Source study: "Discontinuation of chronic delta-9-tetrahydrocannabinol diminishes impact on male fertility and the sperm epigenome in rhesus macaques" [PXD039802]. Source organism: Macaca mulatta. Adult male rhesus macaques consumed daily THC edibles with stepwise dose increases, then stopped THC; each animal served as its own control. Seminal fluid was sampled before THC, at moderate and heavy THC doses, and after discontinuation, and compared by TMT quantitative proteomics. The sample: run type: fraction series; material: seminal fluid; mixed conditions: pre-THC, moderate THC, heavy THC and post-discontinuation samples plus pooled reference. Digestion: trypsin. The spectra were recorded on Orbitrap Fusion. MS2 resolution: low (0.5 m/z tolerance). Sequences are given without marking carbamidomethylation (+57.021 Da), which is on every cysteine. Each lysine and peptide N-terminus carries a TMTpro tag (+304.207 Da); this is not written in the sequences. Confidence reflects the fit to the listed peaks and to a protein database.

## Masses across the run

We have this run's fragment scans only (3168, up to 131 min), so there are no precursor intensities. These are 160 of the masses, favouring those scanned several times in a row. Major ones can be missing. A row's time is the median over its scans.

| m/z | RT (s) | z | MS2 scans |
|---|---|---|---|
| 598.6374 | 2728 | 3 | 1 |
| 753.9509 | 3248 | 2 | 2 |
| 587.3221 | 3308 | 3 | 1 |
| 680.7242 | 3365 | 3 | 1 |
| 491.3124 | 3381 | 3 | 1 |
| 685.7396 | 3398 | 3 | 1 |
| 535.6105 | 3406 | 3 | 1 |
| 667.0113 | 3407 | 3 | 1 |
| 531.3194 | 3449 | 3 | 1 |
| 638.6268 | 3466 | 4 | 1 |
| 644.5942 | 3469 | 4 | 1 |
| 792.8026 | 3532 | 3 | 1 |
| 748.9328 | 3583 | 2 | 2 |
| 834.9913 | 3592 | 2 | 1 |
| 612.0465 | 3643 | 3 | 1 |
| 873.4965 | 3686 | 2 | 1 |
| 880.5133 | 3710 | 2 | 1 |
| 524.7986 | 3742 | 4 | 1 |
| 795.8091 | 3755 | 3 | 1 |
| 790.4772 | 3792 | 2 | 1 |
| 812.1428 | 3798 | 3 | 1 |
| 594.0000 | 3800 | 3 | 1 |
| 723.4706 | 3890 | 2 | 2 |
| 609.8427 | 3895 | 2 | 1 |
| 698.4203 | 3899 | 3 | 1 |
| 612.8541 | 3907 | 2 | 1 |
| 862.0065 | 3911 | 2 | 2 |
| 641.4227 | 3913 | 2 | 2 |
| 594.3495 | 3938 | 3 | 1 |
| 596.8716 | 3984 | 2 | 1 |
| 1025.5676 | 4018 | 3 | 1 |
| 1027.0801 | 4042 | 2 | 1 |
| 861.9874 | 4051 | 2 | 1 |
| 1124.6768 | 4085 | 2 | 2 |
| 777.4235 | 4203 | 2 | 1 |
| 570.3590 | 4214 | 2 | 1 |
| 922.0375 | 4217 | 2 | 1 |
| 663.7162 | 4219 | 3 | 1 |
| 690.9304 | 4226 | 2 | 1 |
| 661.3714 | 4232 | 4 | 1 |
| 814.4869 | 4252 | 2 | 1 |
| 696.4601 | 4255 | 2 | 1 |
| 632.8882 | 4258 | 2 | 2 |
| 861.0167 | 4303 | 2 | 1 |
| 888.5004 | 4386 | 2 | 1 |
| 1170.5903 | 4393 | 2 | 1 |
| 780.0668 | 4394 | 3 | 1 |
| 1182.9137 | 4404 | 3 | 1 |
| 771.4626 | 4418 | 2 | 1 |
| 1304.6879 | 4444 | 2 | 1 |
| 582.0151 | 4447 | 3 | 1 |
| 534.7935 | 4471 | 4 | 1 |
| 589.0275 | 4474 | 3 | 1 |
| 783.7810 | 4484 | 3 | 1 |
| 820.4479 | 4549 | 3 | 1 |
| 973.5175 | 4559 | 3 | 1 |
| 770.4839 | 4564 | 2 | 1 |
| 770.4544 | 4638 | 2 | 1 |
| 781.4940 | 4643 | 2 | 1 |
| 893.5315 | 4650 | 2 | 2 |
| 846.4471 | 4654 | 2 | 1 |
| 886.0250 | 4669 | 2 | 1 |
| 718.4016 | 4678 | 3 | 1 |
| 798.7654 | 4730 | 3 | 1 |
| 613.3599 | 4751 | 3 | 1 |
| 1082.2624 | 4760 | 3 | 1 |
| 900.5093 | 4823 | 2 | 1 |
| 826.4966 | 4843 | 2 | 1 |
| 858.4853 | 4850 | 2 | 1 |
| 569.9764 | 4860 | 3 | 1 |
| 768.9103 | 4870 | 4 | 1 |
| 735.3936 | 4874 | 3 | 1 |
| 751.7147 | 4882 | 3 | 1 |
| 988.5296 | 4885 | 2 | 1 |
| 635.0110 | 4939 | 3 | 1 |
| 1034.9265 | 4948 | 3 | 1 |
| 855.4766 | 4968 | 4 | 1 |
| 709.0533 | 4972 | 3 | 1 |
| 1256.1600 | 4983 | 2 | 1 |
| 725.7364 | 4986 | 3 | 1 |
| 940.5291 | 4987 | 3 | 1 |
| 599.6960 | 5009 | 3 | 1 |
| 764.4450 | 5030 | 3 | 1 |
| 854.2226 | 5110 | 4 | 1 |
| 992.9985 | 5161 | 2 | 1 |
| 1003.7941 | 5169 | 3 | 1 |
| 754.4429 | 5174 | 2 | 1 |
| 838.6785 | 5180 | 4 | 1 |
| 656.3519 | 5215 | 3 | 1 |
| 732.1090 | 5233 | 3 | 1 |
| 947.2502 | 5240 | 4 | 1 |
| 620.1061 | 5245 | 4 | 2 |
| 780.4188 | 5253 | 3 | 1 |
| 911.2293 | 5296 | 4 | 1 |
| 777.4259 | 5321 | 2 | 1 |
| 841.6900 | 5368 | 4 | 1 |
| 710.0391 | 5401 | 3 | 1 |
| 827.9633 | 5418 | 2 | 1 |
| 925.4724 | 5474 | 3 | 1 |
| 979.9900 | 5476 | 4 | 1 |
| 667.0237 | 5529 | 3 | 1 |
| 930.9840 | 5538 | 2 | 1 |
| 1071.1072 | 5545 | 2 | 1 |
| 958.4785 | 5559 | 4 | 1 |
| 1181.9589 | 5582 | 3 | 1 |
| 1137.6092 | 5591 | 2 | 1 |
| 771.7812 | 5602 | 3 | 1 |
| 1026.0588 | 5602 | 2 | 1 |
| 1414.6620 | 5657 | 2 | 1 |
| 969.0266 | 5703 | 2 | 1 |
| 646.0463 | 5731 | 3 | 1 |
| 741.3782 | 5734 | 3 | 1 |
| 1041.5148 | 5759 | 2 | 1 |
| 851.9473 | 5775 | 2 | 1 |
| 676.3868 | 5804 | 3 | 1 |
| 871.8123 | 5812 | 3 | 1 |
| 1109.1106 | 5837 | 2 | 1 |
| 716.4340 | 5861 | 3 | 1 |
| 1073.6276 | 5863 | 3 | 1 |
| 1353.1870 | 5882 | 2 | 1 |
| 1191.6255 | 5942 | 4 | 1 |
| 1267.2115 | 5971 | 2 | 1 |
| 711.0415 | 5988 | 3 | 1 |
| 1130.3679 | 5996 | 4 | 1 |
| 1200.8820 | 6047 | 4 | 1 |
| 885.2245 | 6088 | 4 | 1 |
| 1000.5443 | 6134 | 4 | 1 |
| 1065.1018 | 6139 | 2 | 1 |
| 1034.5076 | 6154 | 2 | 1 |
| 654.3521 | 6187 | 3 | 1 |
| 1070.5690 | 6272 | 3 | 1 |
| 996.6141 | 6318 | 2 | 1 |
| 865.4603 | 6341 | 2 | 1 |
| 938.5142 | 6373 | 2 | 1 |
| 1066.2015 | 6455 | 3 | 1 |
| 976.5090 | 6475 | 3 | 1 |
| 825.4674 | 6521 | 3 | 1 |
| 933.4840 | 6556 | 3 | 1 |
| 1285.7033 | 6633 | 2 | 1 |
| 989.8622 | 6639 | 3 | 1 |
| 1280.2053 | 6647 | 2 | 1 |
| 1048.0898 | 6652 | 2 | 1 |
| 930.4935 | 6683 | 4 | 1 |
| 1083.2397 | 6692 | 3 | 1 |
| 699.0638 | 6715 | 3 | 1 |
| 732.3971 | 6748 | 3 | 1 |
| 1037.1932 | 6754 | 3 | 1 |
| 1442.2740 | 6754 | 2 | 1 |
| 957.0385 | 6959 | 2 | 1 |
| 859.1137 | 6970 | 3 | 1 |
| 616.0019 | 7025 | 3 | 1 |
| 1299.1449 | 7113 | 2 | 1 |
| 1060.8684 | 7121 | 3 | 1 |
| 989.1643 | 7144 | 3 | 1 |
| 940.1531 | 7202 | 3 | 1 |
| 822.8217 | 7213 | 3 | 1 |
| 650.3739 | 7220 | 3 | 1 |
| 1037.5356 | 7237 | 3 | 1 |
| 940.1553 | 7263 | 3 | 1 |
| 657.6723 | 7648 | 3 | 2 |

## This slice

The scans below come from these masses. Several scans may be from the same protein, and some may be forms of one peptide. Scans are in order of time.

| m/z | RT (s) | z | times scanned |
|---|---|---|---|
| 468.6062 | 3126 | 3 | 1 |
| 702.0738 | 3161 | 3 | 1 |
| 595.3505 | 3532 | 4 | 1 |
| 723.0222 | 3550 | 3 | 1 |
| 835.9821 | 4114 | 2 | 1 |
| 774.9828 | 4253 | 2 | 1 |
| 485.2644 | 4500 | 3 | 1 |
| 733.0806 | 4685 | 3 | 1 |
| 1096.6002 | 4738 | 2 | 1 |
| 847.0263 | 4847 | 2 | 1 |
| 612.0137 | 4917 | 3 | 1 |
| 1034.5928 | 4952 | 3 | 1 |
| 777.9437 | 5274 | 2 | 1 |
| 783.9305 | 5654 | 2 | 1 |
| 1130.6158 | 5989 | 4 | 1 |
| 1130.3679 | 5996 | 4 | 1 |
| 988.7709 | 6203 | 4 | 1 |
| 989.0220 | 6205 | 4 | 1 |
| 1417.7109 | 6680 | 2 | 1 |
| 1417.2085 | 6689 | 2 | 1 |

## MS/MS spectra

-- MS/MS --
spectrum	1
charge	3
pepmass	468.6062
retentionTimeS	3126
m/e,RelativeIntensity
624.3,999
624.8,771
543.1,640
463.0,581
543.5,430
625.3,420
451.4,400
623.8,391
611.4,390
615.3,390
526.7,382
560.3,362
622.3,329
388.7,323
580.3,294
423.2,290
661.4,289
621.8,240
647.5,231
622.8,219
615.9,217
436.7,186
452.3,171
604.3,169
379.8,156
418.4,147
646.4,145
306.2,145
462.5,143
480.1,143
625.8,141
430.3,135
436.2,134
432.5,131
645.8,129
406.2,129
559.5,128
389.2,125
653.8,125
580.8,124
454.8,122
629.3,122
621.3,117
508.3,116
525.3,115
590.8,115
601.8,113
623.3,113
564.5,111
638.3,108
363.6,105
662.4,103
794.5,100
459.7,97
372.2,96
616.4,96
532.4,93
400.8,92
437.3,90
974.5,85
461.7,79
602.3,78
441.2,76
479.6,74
Peak labels:
430.3	y3+
559.5	y4+
646.4	y5+
372.2	y6++
400.8	y7++
418.4	b1+
604.3	b2+
661.4	b3+
379.8	b4++
423.2	b5++
974.5	b6+
615.3	b8++
463.0	precursor-H2O+++
662.4	b3+ M+1
First choice: LWGPSEVRR 0.90

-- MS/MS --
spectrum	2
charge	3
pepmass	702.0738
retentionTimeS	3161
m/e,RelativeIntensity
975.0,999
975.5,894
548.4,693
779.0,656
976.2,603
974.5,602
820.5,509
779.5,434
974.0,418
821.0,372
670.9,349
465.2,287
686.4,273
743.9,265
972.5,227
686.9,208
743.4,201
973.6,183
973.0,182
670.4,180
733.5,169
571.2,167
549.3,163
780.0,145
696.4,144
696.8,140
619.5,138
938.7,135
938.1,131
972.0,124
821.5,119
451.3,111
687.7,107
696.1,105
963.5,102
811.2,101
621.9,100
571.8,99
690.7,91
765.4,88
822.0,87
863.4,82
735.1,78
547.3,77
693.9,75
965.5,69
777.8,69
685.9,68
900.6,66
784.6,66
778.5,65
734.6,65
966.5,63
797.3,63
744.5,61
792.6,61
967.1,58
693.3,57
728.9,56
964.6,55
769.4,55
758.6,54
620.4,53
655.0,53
Peak labels:
451.3	y1+
548.4	y2+
619.5	y3+
733.5	y4+
963.5	y6+
820.5	y9++
465.2	b1+
621.9	b5++
686.4	b6++
743.9	b7++
779.0	b8++
696.4	precursor-H2O+++
549.3	y2+ M+1
620.4	y3+ M+1
734.6	y4+ M+1
964.6	y6+ M+1
First choice: CPFKTENAPK 0.99

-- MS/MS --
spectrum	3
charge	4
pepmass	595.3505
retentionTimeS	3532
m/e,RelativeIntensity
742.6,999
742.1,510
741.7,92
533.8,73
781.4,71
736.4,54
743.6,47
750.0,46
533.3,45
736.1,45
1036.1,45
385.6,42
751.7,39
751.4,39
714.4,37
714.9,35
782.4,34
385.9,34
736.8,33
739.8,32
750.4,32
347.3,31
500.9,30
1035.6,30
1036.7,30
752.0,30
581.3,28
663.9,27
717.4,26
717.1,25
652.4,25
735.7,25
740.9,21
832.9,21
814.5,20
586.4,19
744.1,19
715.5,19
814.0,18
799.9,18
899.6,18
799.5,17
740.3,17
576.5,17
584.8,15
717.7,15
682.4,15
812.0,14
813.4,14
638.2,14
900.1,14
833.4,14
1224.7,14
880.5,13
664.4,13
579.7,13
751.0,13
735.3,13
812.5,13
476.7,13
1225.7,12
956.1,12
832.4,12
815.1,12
Peak labels:
663.9	y6++
714.4	y7++
750.0	y8++
581.3	b2+
652.4	b3+
781.4	b4+
741.7	y8-NH3++
782.4	b4+ M+1
First choice: YLAEVATGDDKKR 0.90

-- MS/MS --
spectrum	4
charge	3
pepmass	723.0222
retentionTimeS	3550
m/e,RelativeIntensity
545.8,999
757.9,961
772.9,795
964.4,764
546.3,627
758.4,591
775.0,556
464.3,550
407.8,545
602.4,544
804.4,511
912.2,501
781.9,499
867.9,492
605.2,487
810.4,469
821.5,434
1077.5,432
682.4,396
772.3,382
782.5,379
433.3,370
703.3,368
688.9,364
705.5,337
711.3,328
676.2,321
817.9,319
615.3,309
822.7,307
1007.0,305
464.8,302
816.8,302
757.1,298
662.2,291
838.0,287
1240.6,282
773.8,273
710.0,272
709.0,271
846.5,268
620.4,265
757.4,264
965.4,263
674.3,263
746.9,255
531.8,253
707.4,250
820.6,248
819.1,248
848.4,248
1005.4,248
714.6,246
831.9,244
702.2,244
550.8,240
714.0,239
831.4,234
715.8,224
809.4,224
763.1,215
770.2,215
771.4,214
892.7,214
Peak labels:
433.3	y4+
605.2	y6+
676.2	y7+
804.4	y8+
964.4	y9+
1077.5	y10+
1240.6	y11+
831.9	y15++
620.4	b3+
757.4	b4+
407.8	b5++
464.3	b6++
682.4	b9++
781.9	b11++
810.4	b12++
867.9	b13++
602.4	b8++ or b3-H2O+
965.4	y9+ M+1
First choice: LSDHGLYLCQAGDGSNR 0.99

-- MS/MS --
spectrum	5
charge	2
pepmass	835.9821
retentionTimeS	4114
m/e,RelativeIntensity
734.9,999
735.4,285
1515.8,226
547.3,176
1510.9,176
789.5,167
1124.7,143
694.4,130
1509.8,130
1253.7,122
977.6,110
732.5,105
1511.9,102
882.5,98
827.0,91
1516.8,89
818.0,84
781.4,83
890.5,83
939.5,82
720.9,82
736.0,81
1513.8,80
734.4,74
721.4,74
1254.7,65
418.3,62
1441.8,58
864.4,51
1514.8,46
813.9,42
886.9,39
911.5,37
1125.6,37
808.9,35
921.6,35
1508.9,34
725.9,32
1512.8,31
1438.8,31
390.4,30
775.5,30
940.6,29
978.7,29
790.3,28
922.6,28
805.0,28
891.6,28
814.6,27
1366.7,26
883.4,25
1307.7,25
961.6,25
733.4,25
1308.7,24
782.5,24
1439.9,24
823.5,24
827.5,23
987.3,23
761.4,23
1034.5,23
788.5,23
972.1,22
Peak labels: nothing assigned
First choice: no reliable match

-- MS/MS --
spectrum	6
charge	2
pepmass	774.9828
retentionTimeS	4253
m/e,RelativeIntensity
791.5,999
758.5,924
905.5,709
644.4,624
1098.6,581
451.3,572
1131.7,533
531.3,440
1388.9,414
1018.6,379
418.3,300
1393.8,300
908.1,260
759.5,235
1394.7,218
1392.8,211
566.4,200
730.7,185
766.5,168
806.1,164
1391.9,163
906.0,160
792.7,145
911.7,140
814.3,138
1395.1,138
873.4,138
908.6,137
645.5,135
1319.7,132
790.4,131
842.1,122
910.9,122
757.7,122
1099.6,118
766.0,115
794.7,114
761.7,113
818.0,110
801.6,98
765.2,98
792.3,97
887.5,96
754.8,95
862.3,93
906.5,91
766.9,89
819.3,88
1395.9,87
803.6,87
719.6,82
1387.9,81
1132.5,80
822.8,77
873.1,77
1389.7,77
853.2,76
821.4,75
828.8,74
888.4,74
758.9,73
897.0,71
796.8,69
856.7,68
Peak labels:
451.3	y1+
566.4	y2+
791.5	y4+
905.5	y5+
1018.6	y6+
1131.7	y7+
418.3	b1+
531.3	b2+
644.4	b3+
758.5	b4+
1098.6	b7+
887.5	y5-H2O+
766.0	precursor-H2O++
645.5	b3+ M+1
1099.6	b7+ M+1
1132.5	y7+ M+1
First choice: ILLNPQDK 0.99

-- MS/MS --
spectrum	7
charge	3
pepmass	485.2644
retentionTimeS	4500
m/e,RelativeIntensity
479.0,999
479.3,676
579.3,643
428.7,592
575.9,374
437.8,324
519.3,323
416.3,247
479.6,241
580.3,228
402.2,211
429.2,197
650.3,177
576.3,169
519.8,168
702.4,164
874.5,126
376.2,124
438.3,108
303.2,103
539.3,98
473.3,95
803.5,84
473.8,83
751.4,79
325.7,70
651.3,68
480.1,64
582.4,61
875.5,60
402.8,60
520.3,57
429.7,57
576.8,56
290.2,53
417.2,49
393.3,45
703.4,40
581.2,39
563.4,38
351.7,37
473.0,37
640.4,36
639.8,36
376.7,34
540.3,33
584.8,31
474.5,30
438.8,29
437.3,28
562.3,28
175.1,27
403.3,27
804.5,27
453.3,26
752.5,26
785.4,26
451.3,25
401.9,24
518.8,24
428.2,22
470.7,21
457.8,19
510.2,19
Peak labels:
175.1	y1+
303.2	y2+
416.3	y3+
579.3	y4+
290.2	y4++
650.3	y5+
325.7	y5++
751.4	y6+
376.2	y6++
539.3	b2+
702.4	b3+
803.5	b4+
402.2	b4++
874.5	b5+
437.8	b5++
519.3	b6++
575.9	b7++
639.8	b8++
785.4	b4-H2O+
428.7	b5-H2O++
479.0	precursor-H2O+++
417.2	y3+ M+1
540.3	b2+ M+1
580.3	y4+ M+1
651.3	y5+ M+1
703.4	b3+ M+1
752.5	y6+ M+1
804.5	b4+ M+1
875.5	b5+ M+1
First choice: SFYTAYLQR via the M+1 peak 0.99

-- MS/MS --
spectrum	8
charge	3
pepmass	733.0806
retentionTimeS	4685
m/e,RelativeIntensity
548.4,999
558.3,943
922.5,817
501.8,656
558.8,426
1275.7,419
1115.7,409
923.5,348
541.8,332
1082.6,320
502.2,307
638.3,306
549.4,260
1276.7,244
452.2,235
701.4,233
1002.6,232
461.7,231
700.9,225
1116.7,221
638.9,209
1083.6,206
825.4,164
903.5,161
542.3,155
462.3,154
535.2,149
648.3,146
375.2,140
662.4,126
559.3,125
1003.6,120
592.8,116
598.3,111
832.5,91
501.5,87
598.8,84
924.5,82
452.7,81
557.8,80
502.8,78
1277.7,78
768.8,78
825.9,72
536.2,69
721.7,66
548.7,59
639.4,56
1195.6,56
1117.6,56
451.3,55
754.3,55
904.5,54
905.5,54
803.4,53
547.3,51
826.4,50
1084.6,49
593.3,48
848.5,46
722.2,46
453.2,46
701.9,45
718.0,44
Peak labels:
451.3	y1+
548.4	y2+
662.4	y3+
922.5	y5+
461.7	y5++
1082.6	y6+
541.8	y6++
1195.6	y7+
598.3	y7++
648.3	y8++
832.5	b7+
903.5	b8+
452.2	b8++
1002.6	b9+
501.8	b9++
1115.7	b10+
558.3	b10++
1275.7	b11+
638.3	b11++
825.4	y4+ or b14++
923.5	y5+ M+1
1003.6	b9+ M+1
1083.6	y6+ M+1
1116.7	b10+ M+1
1276.7	b11+ M+1
First choice: GVAGGSVAVLCPYNPK 0.99

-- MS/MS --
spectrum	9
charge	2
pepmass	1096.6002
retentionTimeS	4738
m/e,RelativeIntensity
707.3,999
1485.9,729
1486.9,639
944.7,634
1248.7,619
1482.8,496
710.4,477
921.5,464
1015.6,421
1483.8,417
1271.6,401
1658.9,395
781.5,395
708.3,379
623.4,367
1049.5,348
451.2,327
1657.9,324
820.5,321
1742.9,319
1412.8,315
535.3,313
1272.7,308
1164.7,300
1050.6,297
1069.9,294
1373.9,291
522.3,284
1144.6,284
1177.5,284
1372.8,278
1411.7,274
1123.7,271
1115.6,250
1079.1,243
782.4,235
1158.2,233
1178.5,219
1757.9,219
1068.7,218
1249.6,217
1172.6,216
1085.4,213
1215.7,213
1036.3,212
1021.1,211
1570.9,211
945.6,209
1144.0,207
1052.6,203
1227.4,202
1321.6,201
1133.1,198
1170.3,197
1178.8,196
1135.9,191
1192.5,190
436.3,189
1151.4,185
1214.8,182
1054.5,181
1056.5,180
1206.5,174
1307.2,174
Peak labels:
451.2	y1+
522.3	y2+
623.4	y3+
710.4	y4+
781.5	y5+
944.7	y6+
1015.6	y7+
1214.8	y9+
1271.6	y10+
1372.8	y11+
1485.9	y12+
1657.9	y14+
436.3	b1+
535.3	b2+
707.3	b4+
820.5	b5+
921.5	b6+
1049.5	b8+
1177.5	b9+
1248.7	b10+
1411.7	b11+
1482.8	b12+
708.3	b4+ M+1
782.4	y5+ M+1
945.6	y6+ M+1
1178.5	b9+ M+1
1249.6	b10+ M+1
1272.7	y10+ M+1
1373.9	y11+ M+1
1483.8	b12+ M+1
1486.9	y12+ M+1
1658.9	y14+ M+1
First choice: MVGDLTGAQAYASTAK 0.99

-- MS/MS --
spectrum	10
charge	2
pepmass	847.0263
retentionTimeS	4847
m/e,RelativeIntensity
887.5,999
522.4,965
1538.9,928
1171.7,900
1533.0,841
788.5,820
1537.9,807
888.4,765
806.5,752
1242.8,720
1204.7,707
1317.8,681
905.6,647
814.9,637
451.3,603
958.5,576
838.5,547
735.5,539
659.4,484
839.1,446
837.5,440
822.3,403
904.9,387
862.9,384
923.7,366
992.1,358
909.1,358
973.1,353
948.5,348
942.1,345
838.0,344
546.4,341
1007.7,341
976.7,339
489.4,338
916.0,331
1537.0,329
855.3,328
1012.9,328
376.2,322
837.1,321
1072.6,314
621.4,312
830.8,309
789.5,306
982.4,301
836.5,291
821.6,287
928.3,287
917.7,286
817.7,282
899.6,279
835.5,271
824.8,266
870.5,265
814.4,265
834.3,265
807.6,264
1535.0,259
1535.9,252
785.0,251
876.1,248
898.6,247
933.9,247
Peak labels:
451.3	y1+
522.4	y2+
621.4	y3+
735.5	y4+
806.5	y5+
905.6	y6+
1204.7	y9+
1317.8	y10+
376.2	b1+
489.4	b2+
546.4	b3+
659.4	b4+
788.5	b5+
887.5	b6+
958.5	b7+
1072.6	b8+
1171.7	b9+
1242.8	b10+
870.5	b6-NH3+
838.0	precursor-H2O++
789.5	b5+ M+1
807.6	y5+ M+1
First choice: ALGLEVANVAK 0.99

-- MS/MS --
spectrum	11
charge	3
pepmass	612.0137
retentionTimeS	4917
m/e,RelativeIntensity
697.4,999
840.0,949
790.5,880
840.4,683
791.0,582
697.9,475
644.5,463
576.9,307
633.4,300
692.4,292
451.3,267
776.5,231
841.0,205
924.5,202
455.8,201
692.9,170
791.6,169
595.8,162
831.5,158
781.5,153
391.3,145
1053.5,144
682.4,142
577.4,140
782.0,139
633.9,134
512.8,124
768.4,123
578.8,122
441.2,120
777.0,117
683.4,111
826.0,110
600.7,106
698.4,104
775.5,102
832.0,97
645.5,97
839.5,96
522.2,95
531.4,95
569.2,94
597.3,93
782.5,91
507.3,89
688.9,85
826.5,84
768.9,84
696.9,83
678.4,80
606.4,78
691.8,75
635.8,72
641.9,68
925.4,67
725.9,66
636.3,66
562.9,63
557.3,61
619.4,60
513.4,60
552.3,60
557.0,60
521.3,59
Peak labels:
441.2	y3+
569.2	y4+
682.4	y5+
924.5	y7+
1053.5	y8+
595.8	y9++
531.4	b2+
644.5	b3+
781.5	b4+
391.3	b4++
455.8	b5++
512.8	b6++
576.9	b7++
633.4	b8++
697.4	b9++
790.5	b10++
840.0	b11++
552.3	y4-NH3+
606.4	precursor-H2O+++
645.5	b3+ M+1
925.4	y7+ M+1
First choice: LLLHENQLQWVH 0.99

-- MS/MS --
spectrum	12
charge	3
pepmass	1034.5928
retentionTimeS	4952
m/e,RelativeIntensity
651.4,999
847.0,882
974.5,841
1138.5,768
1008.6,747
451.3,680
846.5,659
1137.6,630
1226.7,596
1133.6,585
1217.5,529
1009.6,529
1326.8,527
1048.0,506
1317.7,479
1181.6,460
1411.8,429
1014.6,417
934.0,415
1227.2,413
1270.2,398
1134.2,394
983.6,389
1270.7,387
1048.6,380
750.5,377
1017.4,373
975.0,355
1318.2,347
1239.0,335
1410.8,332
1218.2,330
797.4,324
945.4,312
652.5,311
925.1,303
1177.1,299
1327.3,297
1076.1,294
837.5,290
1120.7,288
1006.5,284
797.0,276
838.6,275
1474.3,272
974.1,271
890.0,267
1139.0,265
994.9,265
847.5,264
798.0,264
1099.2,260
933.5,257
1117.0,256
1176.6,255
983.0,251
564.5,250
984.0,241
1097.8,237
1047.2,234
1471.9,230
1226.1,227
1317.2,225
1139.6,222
Peak labels:
451.3	y1+
564.5	y2+
651.4	y3+
750.5	y4+
837.5	y5+
1008.6	y7+
1137.6	y8+
1410.8	y11+
1181.6	b5+
797.0	b9++
846.5	b10++
890.0	b11++
934.0	b12++
983.0	b13++
1048.0	b14++
1076.1	b15++
1133.6	b16++
1177.1	b17++
1226.7	b18++
1270.2	b19++
1120.7	y8-NH3+
974.1	b13-H2O++
1317.2	b20-H2O++
652.5	y3+ M+1
1009.6	y7+ M+1
First choice: KSPIFGPQEVSSVEGNSVSIK 0.99

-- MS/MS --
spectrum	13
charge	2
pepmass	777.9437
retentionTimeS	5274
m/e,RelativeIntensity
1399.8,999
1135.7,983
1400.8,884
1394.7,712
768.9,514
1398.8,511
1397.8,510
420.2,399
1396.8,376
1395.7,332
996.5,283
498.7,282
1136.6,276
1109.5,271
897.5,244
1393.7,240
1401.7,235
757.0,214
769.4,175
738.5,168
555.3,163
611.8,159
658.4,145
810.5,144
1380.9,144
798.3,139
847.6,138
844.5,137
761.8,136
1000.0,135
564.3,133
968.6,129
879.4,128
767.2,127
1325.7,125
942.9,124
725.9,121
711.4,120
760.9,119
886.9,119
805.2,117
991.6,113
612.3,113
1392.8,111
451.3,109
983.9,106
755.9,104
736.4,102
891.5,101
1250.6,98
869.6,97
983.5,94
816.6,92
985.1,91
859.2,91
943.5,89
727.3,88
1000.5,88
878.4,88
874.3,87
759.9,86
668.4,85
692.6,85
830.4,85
Peak labels:
658.4	y6+
844.5	y8+
991.6	y9+
1135.7	y11+
420.2	b1+
564.3	b3+
711.4	b4+
798.3	b5+
897.5	b6+
996.5	b7+
1109.5	b8+
1380.9	b11+
879.4	b6-H2O+
768.9	precursor-H2O++
1136.6	y11+ M+1
First choice: DGSFSVVITGLR 0.99

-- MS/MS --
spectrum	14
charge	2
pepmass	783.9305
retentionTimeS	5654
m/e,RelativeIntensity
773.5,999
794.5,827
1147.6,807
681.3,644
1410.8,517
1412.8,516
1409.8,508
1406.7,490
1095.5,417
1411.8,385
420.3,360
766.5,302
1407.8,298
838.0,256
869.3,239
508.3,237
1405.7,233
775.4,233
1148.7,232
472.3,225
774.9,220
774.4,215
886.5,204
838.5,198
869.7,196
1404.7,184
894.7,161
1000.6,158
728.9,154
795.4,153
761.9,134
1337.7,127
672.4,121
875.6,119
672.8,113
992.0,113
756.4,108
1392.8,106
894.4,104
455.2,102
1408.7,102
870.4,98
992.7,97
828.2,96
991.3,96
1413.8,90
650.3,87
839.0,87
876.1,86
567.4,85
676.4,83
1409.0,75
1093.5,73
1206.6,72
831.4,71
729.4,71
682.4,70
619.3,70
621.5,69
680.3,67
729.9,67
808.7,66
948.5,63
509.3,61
Peak labels:
472.3	y4+
619.3	y5+
676.4	y6+
773.5	y7+
886.5	y8+
1000.6	y9+
1147.6	y10+
420.3	b1+
567.4	b2+
681.3	b3+
794.5	b4+
948.5	b6+
1095.5	b7+
1392.8	b10+
455.2	y4-NH3+
756.4	y7-NH3+
766.5	a4+
774.9	precursor-H2O++
682.4	b3+ M+1
774.4	y7+ M+1
795.4	b4+ M+1
1148.7	y10+ M+1
First choice: DFNIPGFPTVR 0.99

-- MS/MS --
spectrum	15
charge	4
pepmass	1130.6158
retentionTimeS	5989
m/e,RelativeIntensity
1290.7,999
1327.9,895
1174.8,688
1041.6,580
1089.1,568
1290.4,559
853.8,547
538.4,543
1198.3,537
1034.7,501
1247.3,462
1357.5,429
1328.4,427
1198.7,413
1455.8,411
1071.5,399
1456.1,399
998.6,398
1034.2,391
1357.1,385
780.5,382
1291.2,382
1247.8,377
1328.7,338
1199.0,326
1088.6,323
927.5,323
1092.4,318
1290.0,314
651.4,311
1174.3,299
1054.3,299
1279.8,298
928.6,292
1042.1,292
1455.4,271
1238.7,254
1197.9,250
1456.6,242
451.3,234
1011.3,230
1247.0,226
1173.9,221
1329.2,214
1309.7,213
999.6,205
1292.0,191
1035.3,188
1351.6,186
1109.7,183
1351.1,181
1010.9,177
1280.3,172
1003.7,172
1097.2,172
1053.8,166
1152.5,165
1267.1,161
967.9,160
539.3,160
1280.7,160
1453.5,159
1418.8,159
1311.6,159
Peak labels:
451.3	y1+
538.4	y2+
651.4	y3+
780.5	y4+
927.5	y5+
998.6	y6+
1418.8	y9+
1309.7	b10+
1279.8	b16++
853.8	b16+++
1010.9	b20+++
1198.3	b25+++
1327.9	b28+++
1357.1	b29+++
1109.7	y7-H2O+
1238.7	y8-NH3+
1290.0	y27+++ or b27+++
539.3	y2+ M+1
999.6	y6+ M+1
First choice: YLAEVAAGDDKKGIVDQSQQAYQEAFEISK via the M+1 peak 0.75

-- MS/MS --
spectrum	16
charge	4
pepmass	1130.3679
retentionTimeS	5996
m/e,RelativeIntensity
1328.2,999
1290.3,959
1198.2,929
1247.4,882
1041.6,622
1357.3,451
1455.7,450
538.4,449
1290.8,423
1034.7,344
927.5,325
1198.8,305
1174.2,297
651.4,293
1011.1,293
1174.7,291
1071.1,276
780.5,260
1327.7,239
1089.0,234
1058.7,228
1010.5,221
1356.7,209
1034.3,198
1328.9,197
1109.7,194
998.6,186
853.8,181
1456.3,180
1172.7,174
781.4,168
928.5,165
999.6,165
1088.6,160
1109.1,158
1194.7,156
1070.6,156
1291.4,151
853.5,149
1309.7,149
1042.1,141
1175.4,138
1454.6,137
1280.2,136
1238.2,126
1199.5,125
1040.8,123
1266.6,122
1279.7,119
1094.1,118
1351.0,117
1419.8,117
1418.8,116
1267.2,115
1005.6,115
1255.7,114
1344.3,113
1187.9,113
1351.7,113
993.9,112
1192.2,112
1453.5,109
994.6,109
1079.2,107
Peak labels:
538.4	y2+
651.4	y3+
780.5	y4+
927.5	y5+
998.6	y6+
1255.7	y8+
1418.8	y9+
1109.1	y21+++
1194.7	b9+
1309.7	b10+
1172.7	b14++
1280.2	b16++
1034.7	b21+++
1198.2	b25+++
1247.4	b26+++
1290.3	b27+++
928.5	y5+ M+1
1419.8	y9+ M+1
First choice: YLAEVAAGDDKKGIVDQSQQAYQEAFEISK 0.99

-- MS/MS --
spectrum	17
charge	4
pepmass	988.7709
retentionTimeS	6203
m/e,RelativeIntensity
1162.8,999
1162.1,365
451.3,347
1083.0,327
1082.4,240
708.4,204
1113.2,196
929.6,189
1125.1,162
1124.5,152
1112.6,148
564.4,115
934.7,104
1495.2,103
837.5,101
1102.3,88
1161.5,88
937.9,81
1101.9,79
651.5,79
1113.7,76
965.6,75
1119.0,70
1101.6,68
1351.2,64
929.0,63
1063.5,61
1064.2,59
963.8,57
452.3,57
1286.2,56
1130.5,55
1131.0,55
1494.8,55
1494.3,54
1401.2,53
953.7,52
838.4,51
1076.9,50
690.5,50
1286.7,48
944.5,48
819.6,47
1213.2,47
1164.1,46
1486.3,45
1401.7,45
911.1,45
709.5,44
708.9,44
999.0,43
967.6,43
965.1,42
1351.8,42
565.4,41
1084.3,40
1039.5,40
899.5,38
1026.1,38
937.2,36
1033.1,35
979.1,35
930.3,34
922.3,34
Peak labels:
451.3	y1+
564.4	y2+
651.5	y3+
708.4	y4+
837.5	y5+
965.6	y6+
979.1	y14++
1161.5	b8+
1112.6	b14++
1162.1	b15++
1286.2	b17++
1401.2	b19++
1494.3	b20++
690.5	y4-H2O+
819.6	y5-H2O+
452.3	y1+ M+1
565.4	y2+ M+1
838.4	y5+ M+1
First choice: MLLADQGQSWKEEVVTM[+15.9949]ETWQEGSLK 0.95

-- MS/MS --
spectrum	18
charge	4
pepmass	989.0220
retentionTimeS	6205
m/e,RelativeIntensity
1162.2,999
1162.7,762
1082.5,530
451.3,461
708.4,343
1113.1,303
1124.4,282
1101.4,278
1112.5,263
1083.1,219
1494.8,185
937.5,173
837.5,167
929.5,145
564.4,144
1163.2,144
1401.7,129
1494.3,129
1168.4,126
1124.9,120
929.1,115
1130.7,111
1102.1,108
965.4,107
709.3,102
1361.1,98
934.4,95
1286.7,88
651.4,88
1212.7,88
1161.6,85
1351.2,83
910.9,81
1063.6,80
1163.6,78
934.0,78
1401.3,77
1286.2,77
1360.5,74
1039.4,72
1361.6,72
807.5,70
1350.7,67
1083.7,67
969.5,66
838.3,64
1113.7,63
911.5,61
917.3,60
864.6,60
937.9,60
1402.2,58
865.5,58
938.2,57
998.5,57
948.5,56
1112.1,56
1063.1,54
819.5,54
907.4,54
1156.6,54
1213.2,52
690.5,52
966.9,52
Peak labels:
451.3	y1+
564.4	y2+
651.4	y3+
708.4	y4+
837.5	y5+
965.4	y6+
1161.6	b8+
934.0	b11++
998.5	b12++
1063.1	b13++
1112.5	b14++
1162.2	b15++
1212.7	b16++
1286.2	b17++
1351.2	b18++
1401.3	b19++
1494.8	b20++
690.5	y4-H2O+
819.5	y5-H2O+
709.3	y4+ M+1
838.3	y5+ M+1
First choice: MLLADQGQSWKEEVVTM[+15.9949]ETWQEGSLK via the M+1 peak 0.90

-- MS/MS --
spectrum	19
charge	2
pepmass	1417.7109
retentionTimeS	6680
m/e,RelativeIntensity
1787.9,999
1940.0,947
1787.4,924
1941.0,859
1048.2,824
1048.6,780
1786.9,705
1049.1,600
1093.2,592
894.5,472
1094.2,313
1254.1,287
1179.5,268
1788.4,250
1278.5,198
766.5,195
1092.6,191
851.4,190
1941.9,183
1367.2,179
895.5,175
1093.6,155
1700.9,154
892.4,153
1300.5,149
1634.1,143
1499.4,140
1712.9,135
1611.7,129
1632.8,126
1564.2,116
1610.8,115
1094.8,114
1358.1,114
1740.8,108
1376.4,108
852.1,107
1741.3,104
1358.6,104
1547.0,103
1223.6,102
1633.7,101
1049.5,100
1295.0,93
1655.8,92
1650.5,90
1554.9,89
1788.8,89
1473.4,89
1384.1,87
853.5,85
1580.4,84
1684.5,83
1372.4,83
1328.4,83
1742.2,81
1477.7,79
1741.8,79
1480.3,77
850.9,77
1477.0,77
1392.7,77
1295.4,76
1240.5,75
Peak labels:
892.4	y8+
1179.5	y10+
1278.5	y11+
1610.8	y14+
1940.0	y17+
766.5	b4+
894.5	b5+
1223.6	b8+
895.5	b5+ M+1
1611.7	y14+ M+1
1941.0	y17+ M+1
First choice: ANLYQPMTGFQVTWAEVTTESR via the M+1 peak 0.85

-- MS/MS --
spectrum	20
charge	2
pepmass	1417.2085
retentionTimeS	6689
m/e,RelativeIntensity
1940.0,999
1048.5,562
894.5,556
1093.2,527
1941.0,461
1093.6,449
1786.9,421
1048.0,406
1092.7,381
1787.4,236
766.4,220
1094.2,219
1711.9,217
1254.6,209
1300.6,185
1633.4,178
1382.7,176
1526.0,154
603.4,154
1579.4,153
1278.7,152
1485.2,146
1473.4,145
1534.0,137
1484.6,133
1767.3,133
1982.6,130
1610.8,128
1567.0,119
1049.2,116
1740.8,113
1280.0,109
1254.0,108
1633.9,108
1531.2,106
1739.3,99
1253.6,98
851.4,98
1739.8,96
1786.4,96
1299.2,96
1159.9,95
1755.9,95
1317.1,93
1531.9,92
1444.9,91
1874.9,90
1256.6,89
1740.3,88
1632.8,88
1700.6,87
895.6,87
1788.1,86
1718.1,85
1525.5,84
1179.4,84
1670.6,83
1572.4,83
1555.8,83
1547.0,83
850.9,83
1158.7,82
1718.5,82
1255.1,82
Peak labels:
1278.7	y11+
1610.8	y14+
1711.9	y15+
1940.0	y17+
603.4	b3+
766.4	b4+
894.5	b5+
1555.8	b11+
1755.9	b13+
895.6	b5+ M+1
1941.0	y17+ M+1
First choice: ANLYQPMTGFQVTWAEVTTESR 0.90

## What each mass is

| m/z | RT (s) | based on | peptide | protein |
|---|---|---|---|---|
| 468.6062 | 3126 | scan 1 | LWGPSEVRR | QSOX1 |
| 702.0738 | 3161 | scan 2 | CPFKTENAPK | PIGR |
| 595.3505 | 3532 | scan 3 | YLAEVATGDDKKR | a variant or close relative of YWHAZ |
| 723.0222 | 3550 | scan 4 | LSDHGLYLCQAGDGSNR | PIGR |
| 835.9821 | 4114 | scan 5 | unknown | - |
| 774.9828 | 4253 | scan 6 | ILLNPQDK | PIGR |
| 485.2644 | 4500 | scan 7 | SFYTAYLQR via the M+1 peak | QSOX1 |
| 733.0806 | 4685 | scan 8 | GVAGGSVAVLCPYNPK | PIGR |
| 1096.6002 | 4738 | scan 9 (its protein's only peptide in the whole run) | MVGDLTGAQAYASTAK | Interferon-induced transmembrane protein 3 (G7NIP1) (rests on one peptide) |
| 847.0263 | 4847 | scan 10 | ALGLEVANVAK | PIGR |
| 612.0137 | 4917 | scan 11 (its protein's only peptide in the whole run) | LLLHENQLQWVH | RTN4RL1 (rests on one peptide) |
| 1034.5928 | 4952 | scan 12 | KSPIFGPQEVSSVEGNSVSIK | PIGR |
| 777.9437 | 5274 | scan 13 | DGSFSVVITGLR | PIGR |
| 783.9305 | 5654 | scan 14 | DFNIPGFPTVR | QSOX1 |
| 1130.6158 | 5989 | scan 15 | YLAEVAAGDDKKGIVDQSQQAYQEAFEISK via the M+1 peak (uncertain) | YWHAZ, if the peptide is right |
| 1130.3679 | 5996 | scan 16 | YLAEVAAGDDKKGIVDQSQQAYQEAFEISK | YWHAZ |
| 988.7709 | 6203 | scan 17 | MLLADQGQSWKEEVVTM[+15.9949]ETWQEGSLK | GSTP1 |
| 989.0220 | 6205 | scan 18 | MLLADQGQSWKEEVVTM[+15.9949]ETWQEGSLK via the M+1 peak | GSTP1 |
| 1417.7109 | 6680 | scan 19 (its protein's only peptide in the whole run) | ANLYQPMTGFQVTWAEVTTESR via the M+1 peak | ANOS1 (rests on one peptide) |
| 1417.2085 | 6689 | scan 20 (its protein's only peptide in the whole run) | ANLYQPMTGFQVTWAEVTTESR | ANOS1 (rests on one peptide) |

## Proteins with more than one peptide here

- Scans 1, 7 and 14: 3 peptides of Sulfhydryl oxidase (QSOX1, H9YYW9). These scans cover residues 112-122, 257-265 and 662-670 of its 747 residues.
- Scans 2, 4, 6, 8, 10, 12 and 13: 7 peptides of Polymeric immunoglobulin receptor (PIGR, F6WY82). These scans cover residues 19-39, 152-161, 212-228, 258-268, 297-316 and 361-376 of its 764 residues.
- Scans 3 and 16: 2 peptides of 14-3-3 protein zeta/delta (YWHAZ, F7HBD4) or of its close relatives. Scan 15 may belong here too.